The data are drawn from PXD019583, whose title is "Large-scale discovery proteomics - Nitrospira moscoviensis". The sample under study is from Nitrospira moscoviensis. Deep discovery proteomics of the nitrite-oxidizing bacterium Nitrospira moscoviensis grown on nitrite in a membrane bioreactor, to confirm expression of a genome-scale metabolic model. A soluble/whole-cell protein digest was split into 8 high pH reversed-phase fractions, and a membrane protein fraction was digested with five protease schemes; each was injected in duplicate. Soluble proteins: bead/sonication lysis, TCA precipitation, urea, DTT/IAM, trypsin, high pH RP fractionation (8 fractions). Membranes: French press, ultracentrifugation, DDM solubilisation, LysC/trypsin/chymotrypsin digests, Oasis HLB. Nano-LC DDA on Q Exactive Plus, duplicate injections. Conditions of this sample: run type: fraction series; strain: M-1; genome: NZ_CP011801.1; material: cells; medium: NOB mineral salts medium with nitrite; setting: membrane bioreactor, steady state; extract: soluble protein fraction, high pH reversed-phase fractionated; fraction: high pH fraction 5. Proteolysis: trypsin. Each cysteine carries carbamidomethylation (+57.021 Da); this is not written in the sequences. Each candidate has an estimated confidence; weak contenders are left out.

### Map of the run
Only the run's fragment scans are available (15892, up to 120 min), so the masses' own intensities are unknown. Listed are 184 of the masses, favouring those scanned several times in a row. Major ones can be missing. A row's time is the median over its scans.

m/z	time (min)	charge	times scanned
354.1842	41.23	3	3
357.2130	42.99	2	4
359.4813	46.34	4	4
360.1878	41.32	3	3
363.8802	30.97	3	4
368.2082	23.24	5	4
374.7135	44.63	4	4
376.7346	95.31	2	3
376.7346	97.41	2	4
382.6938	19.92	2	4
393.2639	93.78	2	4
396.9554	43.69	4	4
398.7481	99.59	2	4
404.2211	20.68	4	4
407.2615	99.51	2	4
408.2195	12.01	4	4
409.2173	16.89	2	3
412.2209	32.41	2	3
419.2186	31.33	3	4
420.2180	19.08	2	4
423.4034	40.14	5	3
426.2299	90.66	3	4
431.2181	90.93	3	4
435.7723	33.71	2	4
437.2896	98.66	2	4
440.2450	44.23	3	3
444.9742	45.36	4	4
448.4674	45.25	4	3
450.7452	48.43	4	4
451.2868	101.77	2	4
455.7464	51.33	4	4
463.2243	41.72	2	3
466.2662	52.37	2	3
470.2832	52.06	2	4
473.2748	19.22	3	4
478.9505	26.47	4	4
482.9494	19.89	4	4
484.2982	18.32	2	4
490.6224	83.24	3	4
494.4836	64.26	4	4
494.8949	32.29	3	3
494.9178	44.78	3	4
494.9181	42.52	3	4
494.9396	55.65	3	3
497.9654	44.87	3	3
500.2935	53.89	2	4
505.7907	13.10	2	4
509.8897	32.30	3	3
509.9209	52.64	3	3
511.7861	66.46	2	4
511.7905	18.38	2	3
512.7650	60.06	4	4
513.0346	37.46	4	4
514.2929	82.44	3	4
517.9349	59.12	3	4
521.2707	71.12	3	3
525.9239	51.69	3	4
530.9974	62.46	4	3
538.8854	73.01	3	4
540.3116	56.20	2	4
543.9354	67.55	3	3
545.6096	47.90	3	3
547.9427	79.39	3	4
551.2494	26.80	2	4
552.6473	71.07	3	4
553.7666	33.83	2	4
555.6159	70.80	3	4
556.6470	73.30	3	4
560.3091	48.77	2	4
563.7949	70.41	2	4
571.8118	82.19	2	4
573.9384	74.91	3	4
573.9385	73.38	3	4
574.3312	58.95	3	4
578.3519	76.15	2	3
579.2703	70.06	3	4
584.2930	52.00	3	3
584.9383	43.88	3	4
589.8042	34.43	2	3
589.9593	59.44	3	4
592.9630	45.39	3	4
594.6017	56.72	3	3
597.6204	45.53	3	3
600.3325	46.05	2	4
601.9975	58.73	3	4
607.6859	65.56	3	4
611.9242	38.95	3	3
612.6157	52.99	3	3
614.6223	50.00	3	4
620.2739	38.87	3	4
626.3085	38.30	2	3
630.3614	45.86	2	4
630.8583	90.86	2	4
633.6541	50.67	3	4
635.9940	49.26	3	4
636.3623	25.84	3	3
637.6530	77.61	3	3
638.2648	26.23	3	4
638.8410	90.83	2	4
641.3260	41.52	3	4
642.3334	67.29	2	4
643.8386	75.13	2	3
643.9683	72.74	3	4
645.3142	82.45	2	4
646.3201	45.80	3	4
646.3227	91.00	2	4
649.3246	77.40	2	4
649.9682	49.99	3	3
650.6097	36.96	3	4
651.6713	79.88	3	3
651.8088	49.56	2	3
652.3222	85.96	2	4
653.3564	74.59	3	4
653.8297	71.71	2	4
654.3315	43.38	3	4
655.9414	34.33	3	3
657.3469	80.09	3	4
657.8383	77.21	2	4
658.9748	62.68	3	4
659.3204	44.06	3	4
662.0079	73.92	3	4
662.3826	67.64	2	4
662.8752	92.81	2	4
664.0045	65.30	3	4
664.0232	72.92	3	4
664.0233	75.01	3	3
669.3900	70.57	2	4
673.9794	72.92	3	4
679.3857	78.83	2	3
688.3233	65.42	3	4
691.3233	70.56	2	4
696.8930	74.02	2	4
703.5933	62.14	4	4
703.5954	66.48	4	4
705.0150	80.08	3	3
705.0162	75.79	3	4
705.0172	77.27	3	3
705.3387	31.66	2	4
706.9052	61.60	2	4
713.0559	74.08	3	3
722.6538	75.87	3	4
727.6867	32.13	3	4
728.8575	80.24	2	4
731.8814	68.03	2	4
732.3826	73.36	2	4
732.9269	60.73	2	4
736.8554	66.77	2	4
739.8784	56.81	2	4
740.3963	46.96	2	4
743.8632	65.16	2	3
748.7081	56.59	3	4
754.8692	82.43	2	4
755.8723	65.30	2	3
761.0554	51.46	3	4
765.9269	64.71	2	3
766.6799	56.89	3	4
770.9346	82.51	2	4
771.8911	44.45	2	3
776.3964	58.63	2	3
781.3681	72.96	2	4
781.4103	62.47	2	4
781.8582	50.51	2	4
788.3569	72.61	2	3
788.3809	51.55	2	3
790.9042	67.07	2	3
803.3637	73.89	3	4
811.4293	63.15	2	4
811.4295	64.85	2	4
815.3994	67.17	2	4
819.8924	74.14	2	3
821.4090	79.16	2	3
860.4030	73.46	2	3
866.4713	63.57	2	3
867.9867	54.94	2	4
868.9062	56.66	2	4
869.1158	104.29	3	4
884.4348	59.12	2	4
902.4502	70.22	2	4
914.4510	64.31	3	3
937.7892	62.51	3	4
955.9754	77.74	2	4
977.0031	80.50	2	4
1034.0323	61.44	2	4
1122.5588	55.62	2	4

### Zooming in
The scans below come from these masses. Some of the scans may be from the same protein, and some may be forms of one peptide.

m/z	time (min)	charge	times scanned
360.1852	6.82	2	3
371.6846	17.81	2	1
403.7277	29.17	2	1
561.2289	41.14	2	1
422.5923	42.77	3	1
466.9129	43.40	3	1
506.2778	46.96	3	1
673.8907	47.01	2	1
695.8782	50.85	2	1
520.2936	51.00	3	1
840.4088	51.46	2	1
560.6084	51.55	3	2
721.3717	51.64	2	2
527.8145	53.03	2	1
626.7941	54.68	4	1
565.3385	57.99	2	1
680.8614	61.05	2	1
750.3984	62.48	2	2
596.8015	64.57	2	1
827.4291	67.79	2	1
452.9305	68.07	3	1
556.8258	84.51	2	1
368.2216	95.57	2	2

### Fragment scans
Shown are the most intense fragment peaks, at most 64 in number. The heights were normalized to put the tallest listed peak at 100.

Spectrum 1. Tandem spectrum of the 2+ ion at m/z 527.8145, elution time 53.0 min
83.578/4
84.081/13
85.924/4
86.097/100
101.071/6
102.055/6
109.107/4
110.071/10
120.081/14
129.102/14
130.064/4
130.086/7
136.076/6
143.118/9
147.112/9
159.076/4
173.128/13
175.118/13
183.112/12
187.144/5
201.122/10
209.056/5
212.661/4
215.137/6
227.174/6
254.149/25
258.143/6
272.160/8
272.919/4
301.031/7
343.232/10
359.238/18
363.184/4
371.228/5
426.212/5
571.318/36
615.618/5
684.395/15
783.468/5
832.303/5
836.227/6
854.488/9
Peptide: LSAVIPDAIR (confidence 99%)
Fragment matches: L/I immonium (86.097); internal-SA (159.076); a2 (173.128); y1 (175.118); b2-H2O (183.112); b2 (201.122); b3-H2O (254.149); internal-SAV (258.143); b3 (272.160); a4 (343.232); y3 (359.238); b4 (371.228); y5 (571.318); y6 (684.395); y7 (783.468)

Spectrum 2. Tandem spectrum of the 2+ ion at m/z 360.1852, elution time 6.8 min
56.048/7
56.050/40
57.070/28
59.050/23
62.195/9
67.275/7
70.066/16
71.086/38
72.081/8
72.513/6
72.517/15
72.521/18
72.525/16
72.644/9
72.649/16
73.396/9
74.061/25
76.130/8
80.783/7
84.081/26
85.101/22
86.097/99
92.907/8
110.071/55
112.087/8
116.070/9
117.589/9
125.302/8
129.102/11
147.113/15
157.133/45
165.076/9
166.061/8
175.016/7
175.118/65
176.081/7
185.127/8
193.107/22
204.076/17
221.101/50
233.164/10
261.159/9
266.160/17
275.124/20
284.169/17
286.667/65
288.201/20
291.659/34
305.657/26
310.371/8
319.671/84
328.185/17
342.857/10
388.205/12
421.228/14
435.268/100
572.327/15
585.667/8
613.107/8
Peptide: no confident match

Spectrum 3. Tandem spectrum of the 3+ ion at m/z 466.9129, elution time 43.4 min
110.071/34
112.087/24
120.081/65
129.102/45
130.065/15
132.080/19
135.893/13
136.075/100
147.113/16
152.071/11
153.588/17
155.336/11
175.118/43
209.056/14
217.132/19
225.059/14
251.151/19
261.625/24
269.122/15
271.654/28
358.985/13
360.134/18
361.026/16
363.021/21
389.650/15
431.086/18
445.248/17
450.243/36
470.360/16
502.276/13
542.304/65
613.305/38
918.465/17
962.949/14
Peptide: HLQAYPFPGNVR (confidence 99%)
Fragment matches: H immonium (110.071); R-NH3 immonium (112.087); F immonium (120.081); Y immonium (136.075); y1 (175.118); b2 (251.151); internal-PGN (269.122); y5^2+ (271.654); y4 (445.248); b4 (450.243); y5 (542.304); b5 (613.305)

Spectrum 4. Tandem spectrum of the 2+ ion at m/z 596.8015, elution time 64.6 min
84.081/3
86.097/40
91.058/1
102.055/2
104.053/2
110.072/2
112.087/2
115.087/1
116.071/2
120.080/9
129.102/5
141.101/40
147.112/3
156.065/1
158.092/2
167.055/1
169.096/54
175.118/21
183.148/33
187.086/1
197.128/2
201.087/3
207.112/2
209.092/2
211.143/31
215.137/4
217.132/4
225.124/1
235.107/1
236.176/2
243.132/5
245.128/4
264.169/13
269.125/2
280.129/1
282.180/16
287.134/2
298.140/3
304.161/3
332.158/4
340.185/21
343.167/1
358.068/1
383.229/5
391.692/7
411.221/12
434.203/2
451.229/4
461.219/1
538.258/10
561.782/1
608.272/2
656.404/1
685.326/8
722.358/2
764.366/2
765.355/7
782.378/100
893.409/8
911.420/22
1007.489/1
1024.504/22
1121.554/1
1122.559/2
Peptide: APLEPFSFER (confidence 99%)
Fragment matches: L/I immonium (86.097); E immonium (102.055); R-NH3 immonium (112.087); F immonium (120.080); a2 (141.101); y1-NH3 (158.092); b2 (169.096); y1 (175.118); internal-PL-CO (183.148); internal-FS-CO (207.112); internal-PL (211.143); internal-LE-CO (215.137); internal-PF-CO (217.132); internal-LE-H2O (225.124); internal-FS (235.107); internal-LE (243.132); internal-PF (245.128); b3-H2O (264.169); b3 (282.180); y2-NH3 (287.134); y2 (304.161); internal-PFS (332.158); internal-PLE (340.185); y5^2+ (343.167); a4 (383.229); y6^2+ (391.692); b4 (411.221); y3-NH3 (434.203); y3 (451.229); y4 (538.258); internal-PFSFE (608.272); y5 (685.326); y6-H2O (764.366); y6-NH3 (765.355); y6 (782.378); y7-H2O (893.409); y7 (911.420); y8 (1024.504); y9 (1121.554); y9 isotope (1122.559)

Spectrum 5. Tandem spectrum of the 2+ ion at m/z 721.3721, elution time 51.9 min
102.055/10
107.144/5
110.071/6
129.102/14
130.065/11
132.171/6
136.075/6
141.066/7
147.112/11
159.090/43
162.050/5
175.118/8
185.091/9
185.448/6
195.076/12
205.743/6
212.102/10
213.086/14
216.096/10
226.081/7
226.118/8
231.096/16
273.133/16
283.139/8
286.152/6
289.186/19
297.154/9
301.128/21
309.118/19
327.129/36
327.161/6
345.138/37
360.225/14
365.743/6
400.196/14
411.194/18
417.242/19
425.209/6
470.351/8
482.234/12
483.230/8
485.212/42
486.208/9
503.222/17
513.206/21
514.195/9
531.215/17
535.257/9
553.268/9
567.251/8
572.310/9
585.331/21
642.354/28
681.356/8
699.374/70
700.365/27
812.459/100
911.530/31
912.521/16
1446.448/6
Peptide: ETNWVIGGPAGAAAK (confidence 99%)
Fragment matches: a1 (102.055); y1-H2O (129.102); y1 (147.112); W immonium (159.090); internal-GGP (212.102); b2-H2O (213.086); internal-TN (216.096); internal-GPA (226.118); b2 (231.096); internal-NW-CO (273.133); internal-GGPA (283.139); internal-WV (286.152); y3 (289.186); internal-PAGA (297.154); internal-NW (301.128); b3-H2O (327.129); b3 (345.138); y4 (360.225); internal-NWV (400.196); y5 (417.242); a4 (503.222); b4-H2O (513.206); b4-NH3 (514.195); b4 (531.215); y7 (585.331); y8 (642.354); y9 (699.374); y10 (812.459); y11 (911.530)

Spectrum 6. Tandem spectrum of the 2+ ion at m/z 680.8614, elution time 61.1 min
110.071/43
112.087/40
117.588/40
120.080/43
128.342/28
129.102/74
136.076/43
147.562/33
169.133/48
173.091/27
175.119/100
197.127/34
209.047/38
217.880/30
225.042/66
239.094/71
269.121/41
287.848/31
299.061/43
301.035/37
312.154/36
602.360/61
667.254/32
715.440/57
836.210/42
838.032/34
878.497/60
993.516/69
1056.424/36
Peptide: NGPVDYIIVTNR (confidence 90%)
Fragment matches: R-NH3 immonium (112.087); Y immonium (136.076); y1 (175.119); b3 (269.121); internal-PVD (312.154); y5 (602.360); y6 (715.440); y7 (878.497); y8 (993.516)

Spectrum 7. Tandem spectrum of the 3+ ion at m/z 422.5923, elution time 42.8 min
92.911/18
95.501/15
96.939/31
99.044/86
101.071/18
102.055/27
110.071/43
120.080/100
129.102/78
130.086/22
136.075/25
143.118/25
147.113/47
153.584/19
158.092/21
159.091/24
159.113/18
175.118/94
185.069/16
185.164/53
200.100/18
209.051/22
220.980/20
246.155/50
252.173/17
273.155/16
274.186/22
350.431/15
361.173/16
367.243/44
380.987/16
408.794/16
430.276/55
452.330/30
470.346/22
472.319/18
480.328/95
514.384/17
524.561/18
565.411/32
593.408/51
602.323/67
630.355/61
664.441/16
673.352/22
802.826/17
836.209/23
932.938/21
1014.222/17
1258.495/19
Peptide: RPLILAGN(deam)GVVR (confidence 98%)
Fragment matches: y1-NH3 (158.092); y1 (175.118); y5^2+ (273.155); y2 (274.186); b3 (367.243); y4 (430.276); a4 (452.330); b4 (480.328); b5 (593.408); y6 (602.323); b6 (664.441); y7 (673.352)

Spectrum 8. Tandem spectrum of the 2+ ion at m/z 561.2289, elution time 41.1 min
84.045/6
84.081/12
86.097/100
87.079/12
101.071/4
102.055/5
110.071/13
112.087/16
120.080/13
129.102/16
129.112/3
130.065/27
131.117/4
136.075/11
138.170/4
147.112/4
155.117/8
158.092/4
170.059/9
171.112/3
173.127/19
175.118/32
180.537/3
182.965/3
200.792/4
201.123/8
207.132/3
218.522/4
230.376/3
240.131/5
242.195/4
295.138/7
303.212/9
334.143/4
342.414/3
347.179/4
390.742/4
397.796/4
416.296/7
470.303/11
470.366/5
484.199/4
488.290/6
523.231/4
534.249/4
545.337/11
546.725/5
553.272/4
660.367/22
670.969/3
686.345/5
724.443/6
Peptide: none found

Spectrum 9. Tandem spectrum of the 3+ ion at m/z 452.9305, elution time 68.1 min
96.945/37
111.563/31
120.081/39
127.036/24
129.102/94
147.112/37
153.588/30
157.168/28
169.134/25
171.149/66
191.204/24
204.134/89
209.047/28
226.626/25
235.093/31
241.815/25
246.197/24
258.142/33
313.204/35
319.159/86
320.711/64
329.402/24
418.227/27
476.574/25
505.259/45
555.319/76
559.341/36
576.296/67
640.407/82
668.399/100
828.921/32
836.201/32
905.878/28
Peptide: LRLDGLIASVDGK (confidence 99%)
Fragment matches: y1-H2O (129.102); y1 (147.112); y2 (204.134); internal-ASV (258.142); y3 (319.159); y4 (418.227); y5 (505.259); b5 (555.319); y6 (576.296); a6 (640.407); b6 (668.399)

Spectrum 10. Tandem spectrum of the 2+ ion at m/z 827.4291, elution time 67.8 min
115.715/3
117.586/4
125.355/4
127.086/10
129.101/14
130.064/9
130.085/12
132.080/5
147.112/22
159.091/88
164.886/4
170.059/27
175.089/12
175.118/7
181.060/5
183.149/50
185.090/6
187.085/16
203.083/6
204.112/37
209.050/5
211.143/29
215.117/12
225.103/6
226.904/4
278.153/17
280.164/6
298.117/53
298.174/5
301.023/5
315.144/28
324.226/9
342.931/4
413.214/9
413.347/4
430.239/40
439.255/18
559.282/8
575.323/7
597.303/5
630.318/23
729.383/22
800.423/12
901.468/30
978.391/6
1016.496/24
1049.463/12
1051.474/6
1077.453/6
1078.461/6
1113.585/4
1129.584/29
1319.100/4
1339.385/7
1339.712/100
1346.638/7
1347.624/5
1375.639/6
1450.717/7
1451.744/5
Peptide: WQPILDTAVAEPSAR (confidence 99%)
Fragment matches: W immonium (159.091); y1 (175.118); internal-PI-CO (183.149); internal-PS (185.090); internal-PI (211.143); b2-NH3 (298.117); b2 (315.144); internal-PIL (324.226); y4-NH3 (413.214); y4 (430.239); internal-PILD (439.255); y5 (559.282); y6 (630.318); y7 (729.383); y8 (800.423); y9 (901.468); y10 (1016.496); y11 (1129.584); y13 (1339.712)

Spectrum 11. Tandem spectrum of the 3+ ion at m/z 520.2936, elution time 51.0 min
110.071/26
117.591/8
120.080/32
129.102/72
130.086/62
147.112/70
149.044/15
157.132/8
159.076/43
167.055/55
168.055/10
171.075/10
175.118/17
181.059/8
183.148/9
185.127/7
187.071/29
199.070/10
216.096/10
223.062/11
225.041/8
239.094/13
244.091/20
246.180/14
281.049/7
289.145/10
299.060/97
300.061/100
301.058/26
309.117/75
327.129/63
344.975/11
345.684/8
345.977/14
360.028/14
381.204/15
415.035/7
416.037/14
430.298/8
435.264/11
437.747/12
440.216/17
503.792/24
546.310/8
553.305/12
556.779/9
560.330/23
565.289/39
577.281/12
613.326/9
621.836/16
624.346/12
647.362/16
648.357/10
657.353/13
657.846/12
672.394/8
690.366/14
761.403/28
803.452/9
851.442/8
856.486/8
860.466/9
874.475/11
Peptide: (pyro)-QSQLLHARPDIAVK (confidence 99%)
Fragment matches: H immonium (110.071); y1-H2O (129.102); y1-NH3 (130.086); y1 (147.112); internal-IA-CO (157.132); a2 (171.075); b2-H2O (181.059); internal-IA (185.127); b2 (199.070); internal-SQ (216.096); y2 (246.180); b3-H2O (309.117); b3 (327.129); b6^2+ (345.684); b7^2+ (381.204); y4 (430.298); y8^2+ (435.264); b4 (440.216); y9^2+ (503.792); b5 (553.305); b10-NH3^2+ (556.779); y10^2+ (560.330); b10^2+ (565.289); b11-NH3^2+ (613.326); b11^2+ (621.836); b12-H2O^2+ (648.357); b12^2+ (657.353); y12-NH3^2+ (672.394); b6 (690.366); b7 (761.403)

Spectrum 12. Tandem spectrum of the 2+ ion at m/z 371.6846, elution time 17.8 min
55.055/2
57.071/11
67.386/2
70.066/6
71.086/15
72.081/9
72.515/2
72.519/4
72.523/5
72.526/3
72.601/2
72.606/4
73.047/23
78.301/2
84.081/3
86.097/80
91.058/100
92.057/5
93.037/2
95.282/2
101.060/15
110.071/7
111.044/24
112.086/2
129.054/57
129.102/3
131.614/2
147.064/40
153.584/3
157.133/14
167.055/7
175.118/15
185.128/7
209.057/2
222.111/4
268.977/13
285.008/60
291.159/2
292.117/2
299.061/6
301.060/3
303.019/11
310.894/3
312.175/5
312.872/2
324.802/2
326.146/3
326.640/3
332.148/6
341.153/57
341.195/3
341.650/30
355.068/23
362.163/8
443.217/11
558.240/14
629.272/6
Peptide: none found

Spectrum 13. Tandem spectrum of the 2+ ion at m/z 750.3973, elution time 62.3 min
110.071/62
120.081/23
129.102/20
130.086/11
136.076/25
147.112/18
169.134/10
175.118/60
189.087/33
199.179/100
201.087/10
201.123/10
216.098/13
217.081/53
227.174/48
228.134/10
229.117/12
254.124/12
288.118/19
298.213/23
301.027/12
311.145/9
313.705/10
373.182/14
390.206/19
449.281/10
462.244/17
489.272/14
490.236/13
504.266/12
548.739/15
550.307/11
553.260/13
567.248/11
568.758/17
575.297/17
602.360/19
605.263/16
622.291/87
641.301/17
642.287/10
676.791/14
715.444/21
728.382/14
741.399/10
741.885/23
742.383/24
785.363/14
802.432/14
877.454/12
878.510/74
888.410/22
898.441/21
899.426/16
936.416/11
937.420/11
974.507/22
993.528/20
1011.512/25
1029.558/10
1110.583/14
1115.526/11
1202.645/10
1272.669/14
Relative to scan 6, this peptide measures about 139.07 Da heavier. Shared peaks include scan 6's y1, y5, y6, y7 and y8.
Peptide: RN(-nh3)GPVDYIIVTNR (confidence 60%)
Fragment matches: Y immonium (136.076); y1 (175.118); b2 (254.124); b3 (311.145); y3-NH3 (373.182); y3 (390.206); y4 (489.272); b5-NH3 (490.236); y5 (602.360); b6-NH3 (605.263); b6 (622.291); y6 (715.444); precursor-H2O^2+ (741.399); precursor-NH3^2+ (741.885); precursor-NH3^2+ isotope (742.383); b7 (785.363); y7 (878.510); b8 (898.441); y8 (993.528); b9 (1011.512); b10 (1110.583)

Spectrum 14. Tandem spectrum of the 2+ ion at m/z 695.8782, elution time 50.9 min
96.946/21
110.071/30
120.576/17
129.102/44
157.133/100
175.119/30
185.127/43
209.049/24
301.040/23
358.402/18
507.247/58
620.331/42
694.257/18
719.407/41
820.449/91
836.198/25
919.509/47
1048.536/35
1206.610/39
Peptide: ALGTEVTVLSTSGR (confidence 99%)
Fragment matches: a2 (157.133); y1 (175.119); b2 (185.127); y5 (507.247); y6 (620.331); y7 (719.407); y8 (820.449); y9 (919.509); y10 (1048.536); y12 (1206.610)

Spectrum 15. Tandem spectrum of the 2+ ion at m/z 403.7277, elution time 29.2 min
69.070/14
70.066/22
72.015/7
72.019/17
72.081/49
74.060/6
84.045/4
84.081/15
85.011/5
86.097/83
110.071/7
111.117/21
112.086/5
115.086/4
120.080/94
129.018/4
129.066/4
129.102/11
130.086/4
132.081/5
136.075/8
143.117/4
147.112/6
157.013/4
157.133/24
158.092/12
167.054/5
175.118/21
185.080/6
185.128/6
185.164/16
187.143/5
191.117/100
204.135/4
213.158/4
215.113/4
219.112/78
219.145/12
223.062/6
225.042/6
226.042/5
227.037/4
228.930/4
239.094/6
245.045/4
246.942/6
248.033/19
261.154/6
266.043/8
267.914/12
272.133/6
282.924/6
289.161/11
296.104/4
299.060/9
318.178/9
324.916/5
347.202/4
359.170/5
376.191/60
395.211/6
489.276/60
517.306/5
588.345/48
Peptide: AFVLSGGR (confidence 99%)
Fragment matches: V immonium (72.081); L/I immonium (86.097); R-NH3 immonium (112.086); F immonium (120.080); y1-NH3 (158.092); y1 (175.118); internal-VL-CO (185.164); a2 (191.117); internal-VL (213.158); y2-NH3 (215.113); b2 (219.112); y3-NH3 (272.133); y3 (289.161); b3 (318.178); y4 (376.191); precursor-NH3^2+ (395.211); y5 (489.276); y6 (588.345)

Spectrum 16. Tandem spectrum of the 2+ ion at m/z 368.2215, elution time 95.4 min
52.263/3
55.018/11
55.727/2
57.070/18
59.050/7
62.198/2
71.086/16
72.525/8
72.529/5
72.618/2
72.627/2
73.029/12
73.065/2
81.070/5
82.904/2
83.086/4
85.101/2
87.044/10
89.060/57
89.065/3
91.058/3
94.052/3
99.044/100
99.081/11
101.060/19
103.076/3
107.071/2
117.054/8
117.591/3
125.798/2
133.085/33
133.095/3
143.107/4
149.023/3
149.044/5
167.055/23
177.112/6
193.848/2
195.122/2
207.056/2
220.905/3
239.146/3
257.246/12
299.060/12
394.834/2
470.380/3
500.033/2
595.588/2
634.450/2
Peptide: no peptide assigned

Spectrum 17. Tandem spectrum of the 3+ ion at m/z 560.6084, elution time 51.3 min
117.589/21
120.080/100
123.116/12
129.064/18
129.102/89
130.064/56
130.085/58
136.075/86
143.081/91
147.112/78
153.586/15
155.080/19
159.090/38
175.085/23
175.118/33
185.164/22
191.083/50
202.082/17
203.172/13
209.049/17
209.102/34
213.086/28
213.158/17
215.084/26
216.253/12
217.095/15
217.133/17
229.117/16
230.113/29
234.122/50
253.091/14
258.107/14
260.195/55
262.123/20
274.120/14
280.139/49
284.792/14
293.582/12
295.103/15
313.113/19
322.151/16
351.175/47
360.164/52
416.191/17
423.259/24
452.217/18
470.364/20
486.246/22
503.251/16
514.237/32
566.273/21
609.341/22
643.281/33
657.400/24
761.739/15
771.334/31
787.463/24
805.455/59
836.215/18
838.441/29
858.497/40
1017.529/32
Peptide: AAHAYEQATQWYLK (confidence 99%)
Fragment matches: y1-H2O (129.102); y1-NH3 (130.085); Y immonium (136.075); b2 (143.081); y1 (147.112); W immonium (159.090); y2 (260.195); b3 (280.139); b4 (351.175); internal-TQW (416.191); y3 (423.259); a5 (486.246); b5 (514.237); y4 (609.341); b6 (643.281); b7 (771.334); y6 (838.441)

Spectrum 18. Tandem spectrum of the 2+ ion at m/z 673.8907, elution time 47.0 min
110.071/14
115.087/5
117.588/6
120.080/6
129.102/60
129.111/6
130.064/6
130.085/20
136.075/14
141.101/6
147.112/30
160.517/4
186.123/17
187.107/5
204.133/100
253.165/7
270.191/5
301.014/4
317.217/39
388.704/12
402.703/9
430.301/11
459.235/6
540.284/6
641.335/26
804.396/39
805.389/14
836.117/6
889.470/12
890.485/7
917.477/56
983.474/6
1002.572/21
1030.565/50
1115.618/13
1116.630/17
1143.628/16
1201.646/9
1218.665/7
Peptide: LRQQDYLLLGK (confidence 99%)
Fragment matches: y1-H2O (129.102); y1-NH3 (130.085); Y immonium (136.075); y1 (147.112); y2-H2O (186.123); y2-NH3 (187.107); y2 (204.133); b2-NH3 (253.165); b2 (270.191); y3 (317.217); b6^2+ (402.703); y4 (430.301); b5 (641.335); b6 (804.396); b7 (917.477); a8 (1002.572); b8 (1030.565)

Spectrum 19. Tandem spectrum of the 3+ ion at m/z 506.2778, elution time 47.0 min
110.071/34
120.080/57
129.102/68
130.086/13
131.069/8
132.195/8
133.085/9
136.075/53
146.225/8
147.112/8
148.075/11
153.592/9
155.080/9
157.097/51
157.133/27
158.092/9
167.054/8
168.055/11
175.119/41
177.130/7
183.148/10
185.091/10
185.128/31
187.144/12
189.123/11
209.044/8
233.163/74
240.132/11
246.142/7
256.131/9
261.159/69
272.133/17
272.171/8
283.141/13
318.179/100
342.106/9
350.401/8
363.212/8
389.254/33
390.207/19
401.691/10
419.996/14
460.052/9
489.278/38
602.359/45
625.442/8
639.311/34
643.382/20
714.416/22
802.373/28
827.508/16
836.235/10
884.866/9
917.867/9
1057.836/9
Peptide: RNGPVDYIIVTNR (confidence 99%)
Fragment matches: Y immonium (136.075); y1-NH3 (158.092); y1 (175.119); y2-NH3 (272.133); y3 (390.207); b7^2+ (401.691); y4 (489.278); y5 (602.359); b6 (639.311); b7 (802.373)

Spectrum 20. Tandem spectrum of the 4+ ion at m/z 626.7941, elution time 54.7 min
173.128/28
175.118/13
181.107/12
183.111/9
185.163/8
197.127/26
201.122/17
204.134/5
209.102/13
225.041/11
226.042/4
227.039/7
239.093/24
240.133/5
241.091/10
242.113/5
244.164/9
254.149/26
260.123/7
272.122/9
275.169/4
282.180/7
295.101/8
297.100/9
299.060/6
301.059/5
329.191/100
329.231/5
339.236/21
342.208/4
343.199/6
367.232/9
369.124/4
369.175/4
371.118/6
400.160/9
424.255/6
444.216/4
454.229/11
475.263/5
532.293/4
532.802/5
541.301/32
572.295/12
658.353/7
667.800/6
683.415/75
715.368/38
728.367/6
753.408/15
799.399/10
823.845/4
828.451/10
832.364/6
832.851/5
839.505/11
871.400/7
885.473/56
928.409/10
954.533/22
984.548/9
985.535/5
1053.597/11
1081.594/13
Peptide: GVTVTVFHDTNPGNHGPSDSFYR (confidence 60%)
Fragment matches: y1 (175.118); b3-H2O (240.133); y15-NH3^2+ (823.845); y15^2+ (832.364); y7 (871.400); y8 (928.409)
Probable second peptide in the scan: AVPVGIGTLDPGR, charge 2, m/z 626.35; its peaks: y3 (329.191); b4 (367.232); b5 (424.255); y6 (658.353); y7 (715.368); y9 (885.473); y10 (984.548); y11 (1081.594)

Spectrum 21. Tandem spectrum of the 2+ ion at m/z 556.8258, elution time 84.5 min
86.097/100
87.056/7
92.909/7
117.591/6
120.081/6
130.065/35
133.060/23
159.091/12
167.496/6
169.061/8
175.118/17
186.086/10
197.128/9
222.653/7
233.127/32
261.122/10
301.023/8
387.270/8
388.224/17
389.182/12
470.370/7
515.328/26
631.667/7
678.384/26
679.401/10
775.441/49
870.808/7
Peptide: (pyro)-QIIPYQIVR (confidence 99%)
Fragment matches: L/I immonium (86.097); y1 (175.118); a2 (197.128); internal-PY-CO (233.127); internal-PY (261.122); y3 (387.270); y6^2+ (388.224); internal-PYQ (389.182); y4 (515.328); y5 (678.384); y6 (775.441)

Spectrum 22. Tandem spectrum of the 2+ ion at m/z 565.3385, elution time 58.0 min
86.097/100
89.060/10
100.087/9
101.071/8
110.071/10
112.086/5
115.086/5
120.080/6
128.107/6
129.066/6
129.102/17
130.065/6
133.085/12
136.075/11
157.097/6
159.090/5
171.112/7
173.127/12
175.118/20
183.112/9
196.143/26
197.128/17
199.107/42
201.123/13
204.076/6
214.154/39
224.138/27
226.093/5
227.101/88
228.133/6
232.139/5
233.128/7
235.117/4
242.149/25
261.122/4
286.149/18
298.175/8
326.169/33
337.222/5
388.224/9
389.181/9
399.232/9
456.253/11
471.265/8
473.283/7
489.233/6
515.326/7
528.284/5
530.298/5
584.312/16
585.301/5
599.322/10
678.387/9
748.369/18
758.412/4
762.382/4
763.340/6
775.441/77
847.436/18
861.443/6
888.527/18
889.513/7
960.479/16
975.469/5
Compared with scan 21, this peptide measures about 17.03 Da heavier. Shared peaks include scan 21's y1, y4, y5, y6 and y6^2+.
Peptide: QIIPYQIVR (confidence 99%)
Fragment matches: L/I immonium (86.097); a1 (101.071); R-NH3 immonium (112.086); Y immonium (136.075); y1 (175.118); a2 (214.154); b2-H2O (224.138); b2 (242.149); b3-H2O (337.222); y6^2+ (388.224); internal-PYQ (389.181); y4 (515.326); y5 (678.387); y6-NH3 (758.412); y6 (775.441); y7 (888.527)

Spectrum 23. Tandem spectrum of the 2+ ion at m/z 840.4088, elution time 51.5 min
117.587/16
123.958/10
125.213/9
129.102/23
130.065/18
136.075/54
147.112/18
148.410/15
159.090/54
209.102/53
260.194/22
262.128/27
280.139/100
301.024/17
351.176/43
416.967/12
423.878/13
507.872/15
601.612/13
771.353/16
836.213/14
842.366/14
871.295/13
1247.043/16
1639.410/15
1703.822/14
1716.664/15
The same neutral mass as scan 17, at another charge and at about the same time. The peaks in common include scan 17's b3, b4, y1 and y2.
Peptide: AAHAYEQATQWYLK (confidence 90%)
Fragment matches: y1-H2O (129.102); Y immonium (136.075); y1 (147.112); W immonium (159.090); internal-AH (209.102); y2 (260.194); b3-H2O (262.128); b3 (280.139); b4 (351.176); b8 (842.366)

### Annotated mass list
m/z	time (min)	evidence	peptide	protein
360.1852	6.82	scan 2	unlabelled	-
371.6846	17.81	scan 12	unlabelled	-
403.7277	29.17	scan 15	AFVLSGGR	hemY
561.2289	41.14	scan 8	unlabelled	-
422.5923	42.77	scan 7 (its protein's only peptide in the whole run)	RPLILAGN(deam)GVVR	Thiamine pyrophosphate enzyme, central domain family (A0A0K2GHN4) (rests on one peptide)
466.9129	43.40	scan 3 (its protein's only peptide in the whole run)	HLQAYPFPGNVR	hoxA (rests on one peptide)
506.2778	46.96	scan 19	RNGPVDYIIVTNR	Metallo-beta-lactamase domain-containing protein (A0A0K2GAX6)
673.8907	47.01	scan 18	LRQQDYLLLGK	gatA
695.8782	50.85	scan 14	ALGTEVTVLSTSGR	adhC
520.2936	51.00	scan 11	(pyro)-QSQLLHARPDIAVK	hemC
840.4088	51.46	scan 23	AAHAYEQATQWYLK	gatA
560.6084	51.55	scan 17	AAHAYEQATQWYLK	gatA
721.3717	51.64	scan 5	ETNWVIGGPAGAAAK	Sigma-54 dependent transcriptional regulator (A0A0K2G6I8)
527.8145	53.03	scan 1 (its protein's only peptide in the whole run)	LSAVIPDAIR	hypA (rests on one peptide)
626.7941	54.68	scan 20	GVTVTVFHDTNPGNHGPSDSFYR (uncertain)	Uncharacterized protein (A0A0K2GC11), if the peptide is right
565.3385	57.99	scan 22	QIIPYQIVR	Uncharacterized protein (A0A0K2GC11)
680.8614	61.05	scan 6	NGPVDYIIVTNR	Metallo-beta-lactamase domain-containing protein (A0A0K2GAX6)
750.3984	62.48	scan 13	RN(-nh3)GPVDYIIVTNR (uncertain)	Metallo-beta-lactamase domain-containing protein (A0A0K2GAX6), if the peptide is right
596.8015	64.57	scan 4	APLEPFSFER	adhC
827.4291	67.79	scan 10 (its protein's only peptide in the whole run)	WQPILDTAVAEPSAR	glgX (rests on one peptide)
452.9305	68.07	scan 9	LRLDGLIASVDGK	hemC
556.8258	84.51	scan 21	(pyro)-QIIPYQIVR	Uncharacterized protein (A0A0K2GC11)
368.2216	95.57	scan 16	unlabelled	-

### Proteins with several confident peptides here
- Scans 4 and 14: 2 peptides of Alcohol dehydrogenase, NADP-dependent (adhC, A0A0K2GIJ3). These scans cover residues 14-23 and 196-209 of its 347 residues.
- Scans 6 and 19: 2 peptides of Metallo-beta-lactamase domain-containing protein (NITMOv2_1319, A0A0K2GAX6). These scans cover residues 51-63 of its 198 residues. Scan 13 may belong here too.
- Scans 9 and 11: 2 peptides of Porphobilinogen deaminase (hemC, A0A0K2GB73). These scans cover residues 138-151 and 263-275 of its 315 residues.
- Scans 17, 18 and 23: 2 peptides of Glutamyl-tRNA(Gln) amidotransferase subunit A (gatA, A0A0K2GG32). These scans cover residues 111-121 and 470-483 of its 488 residues.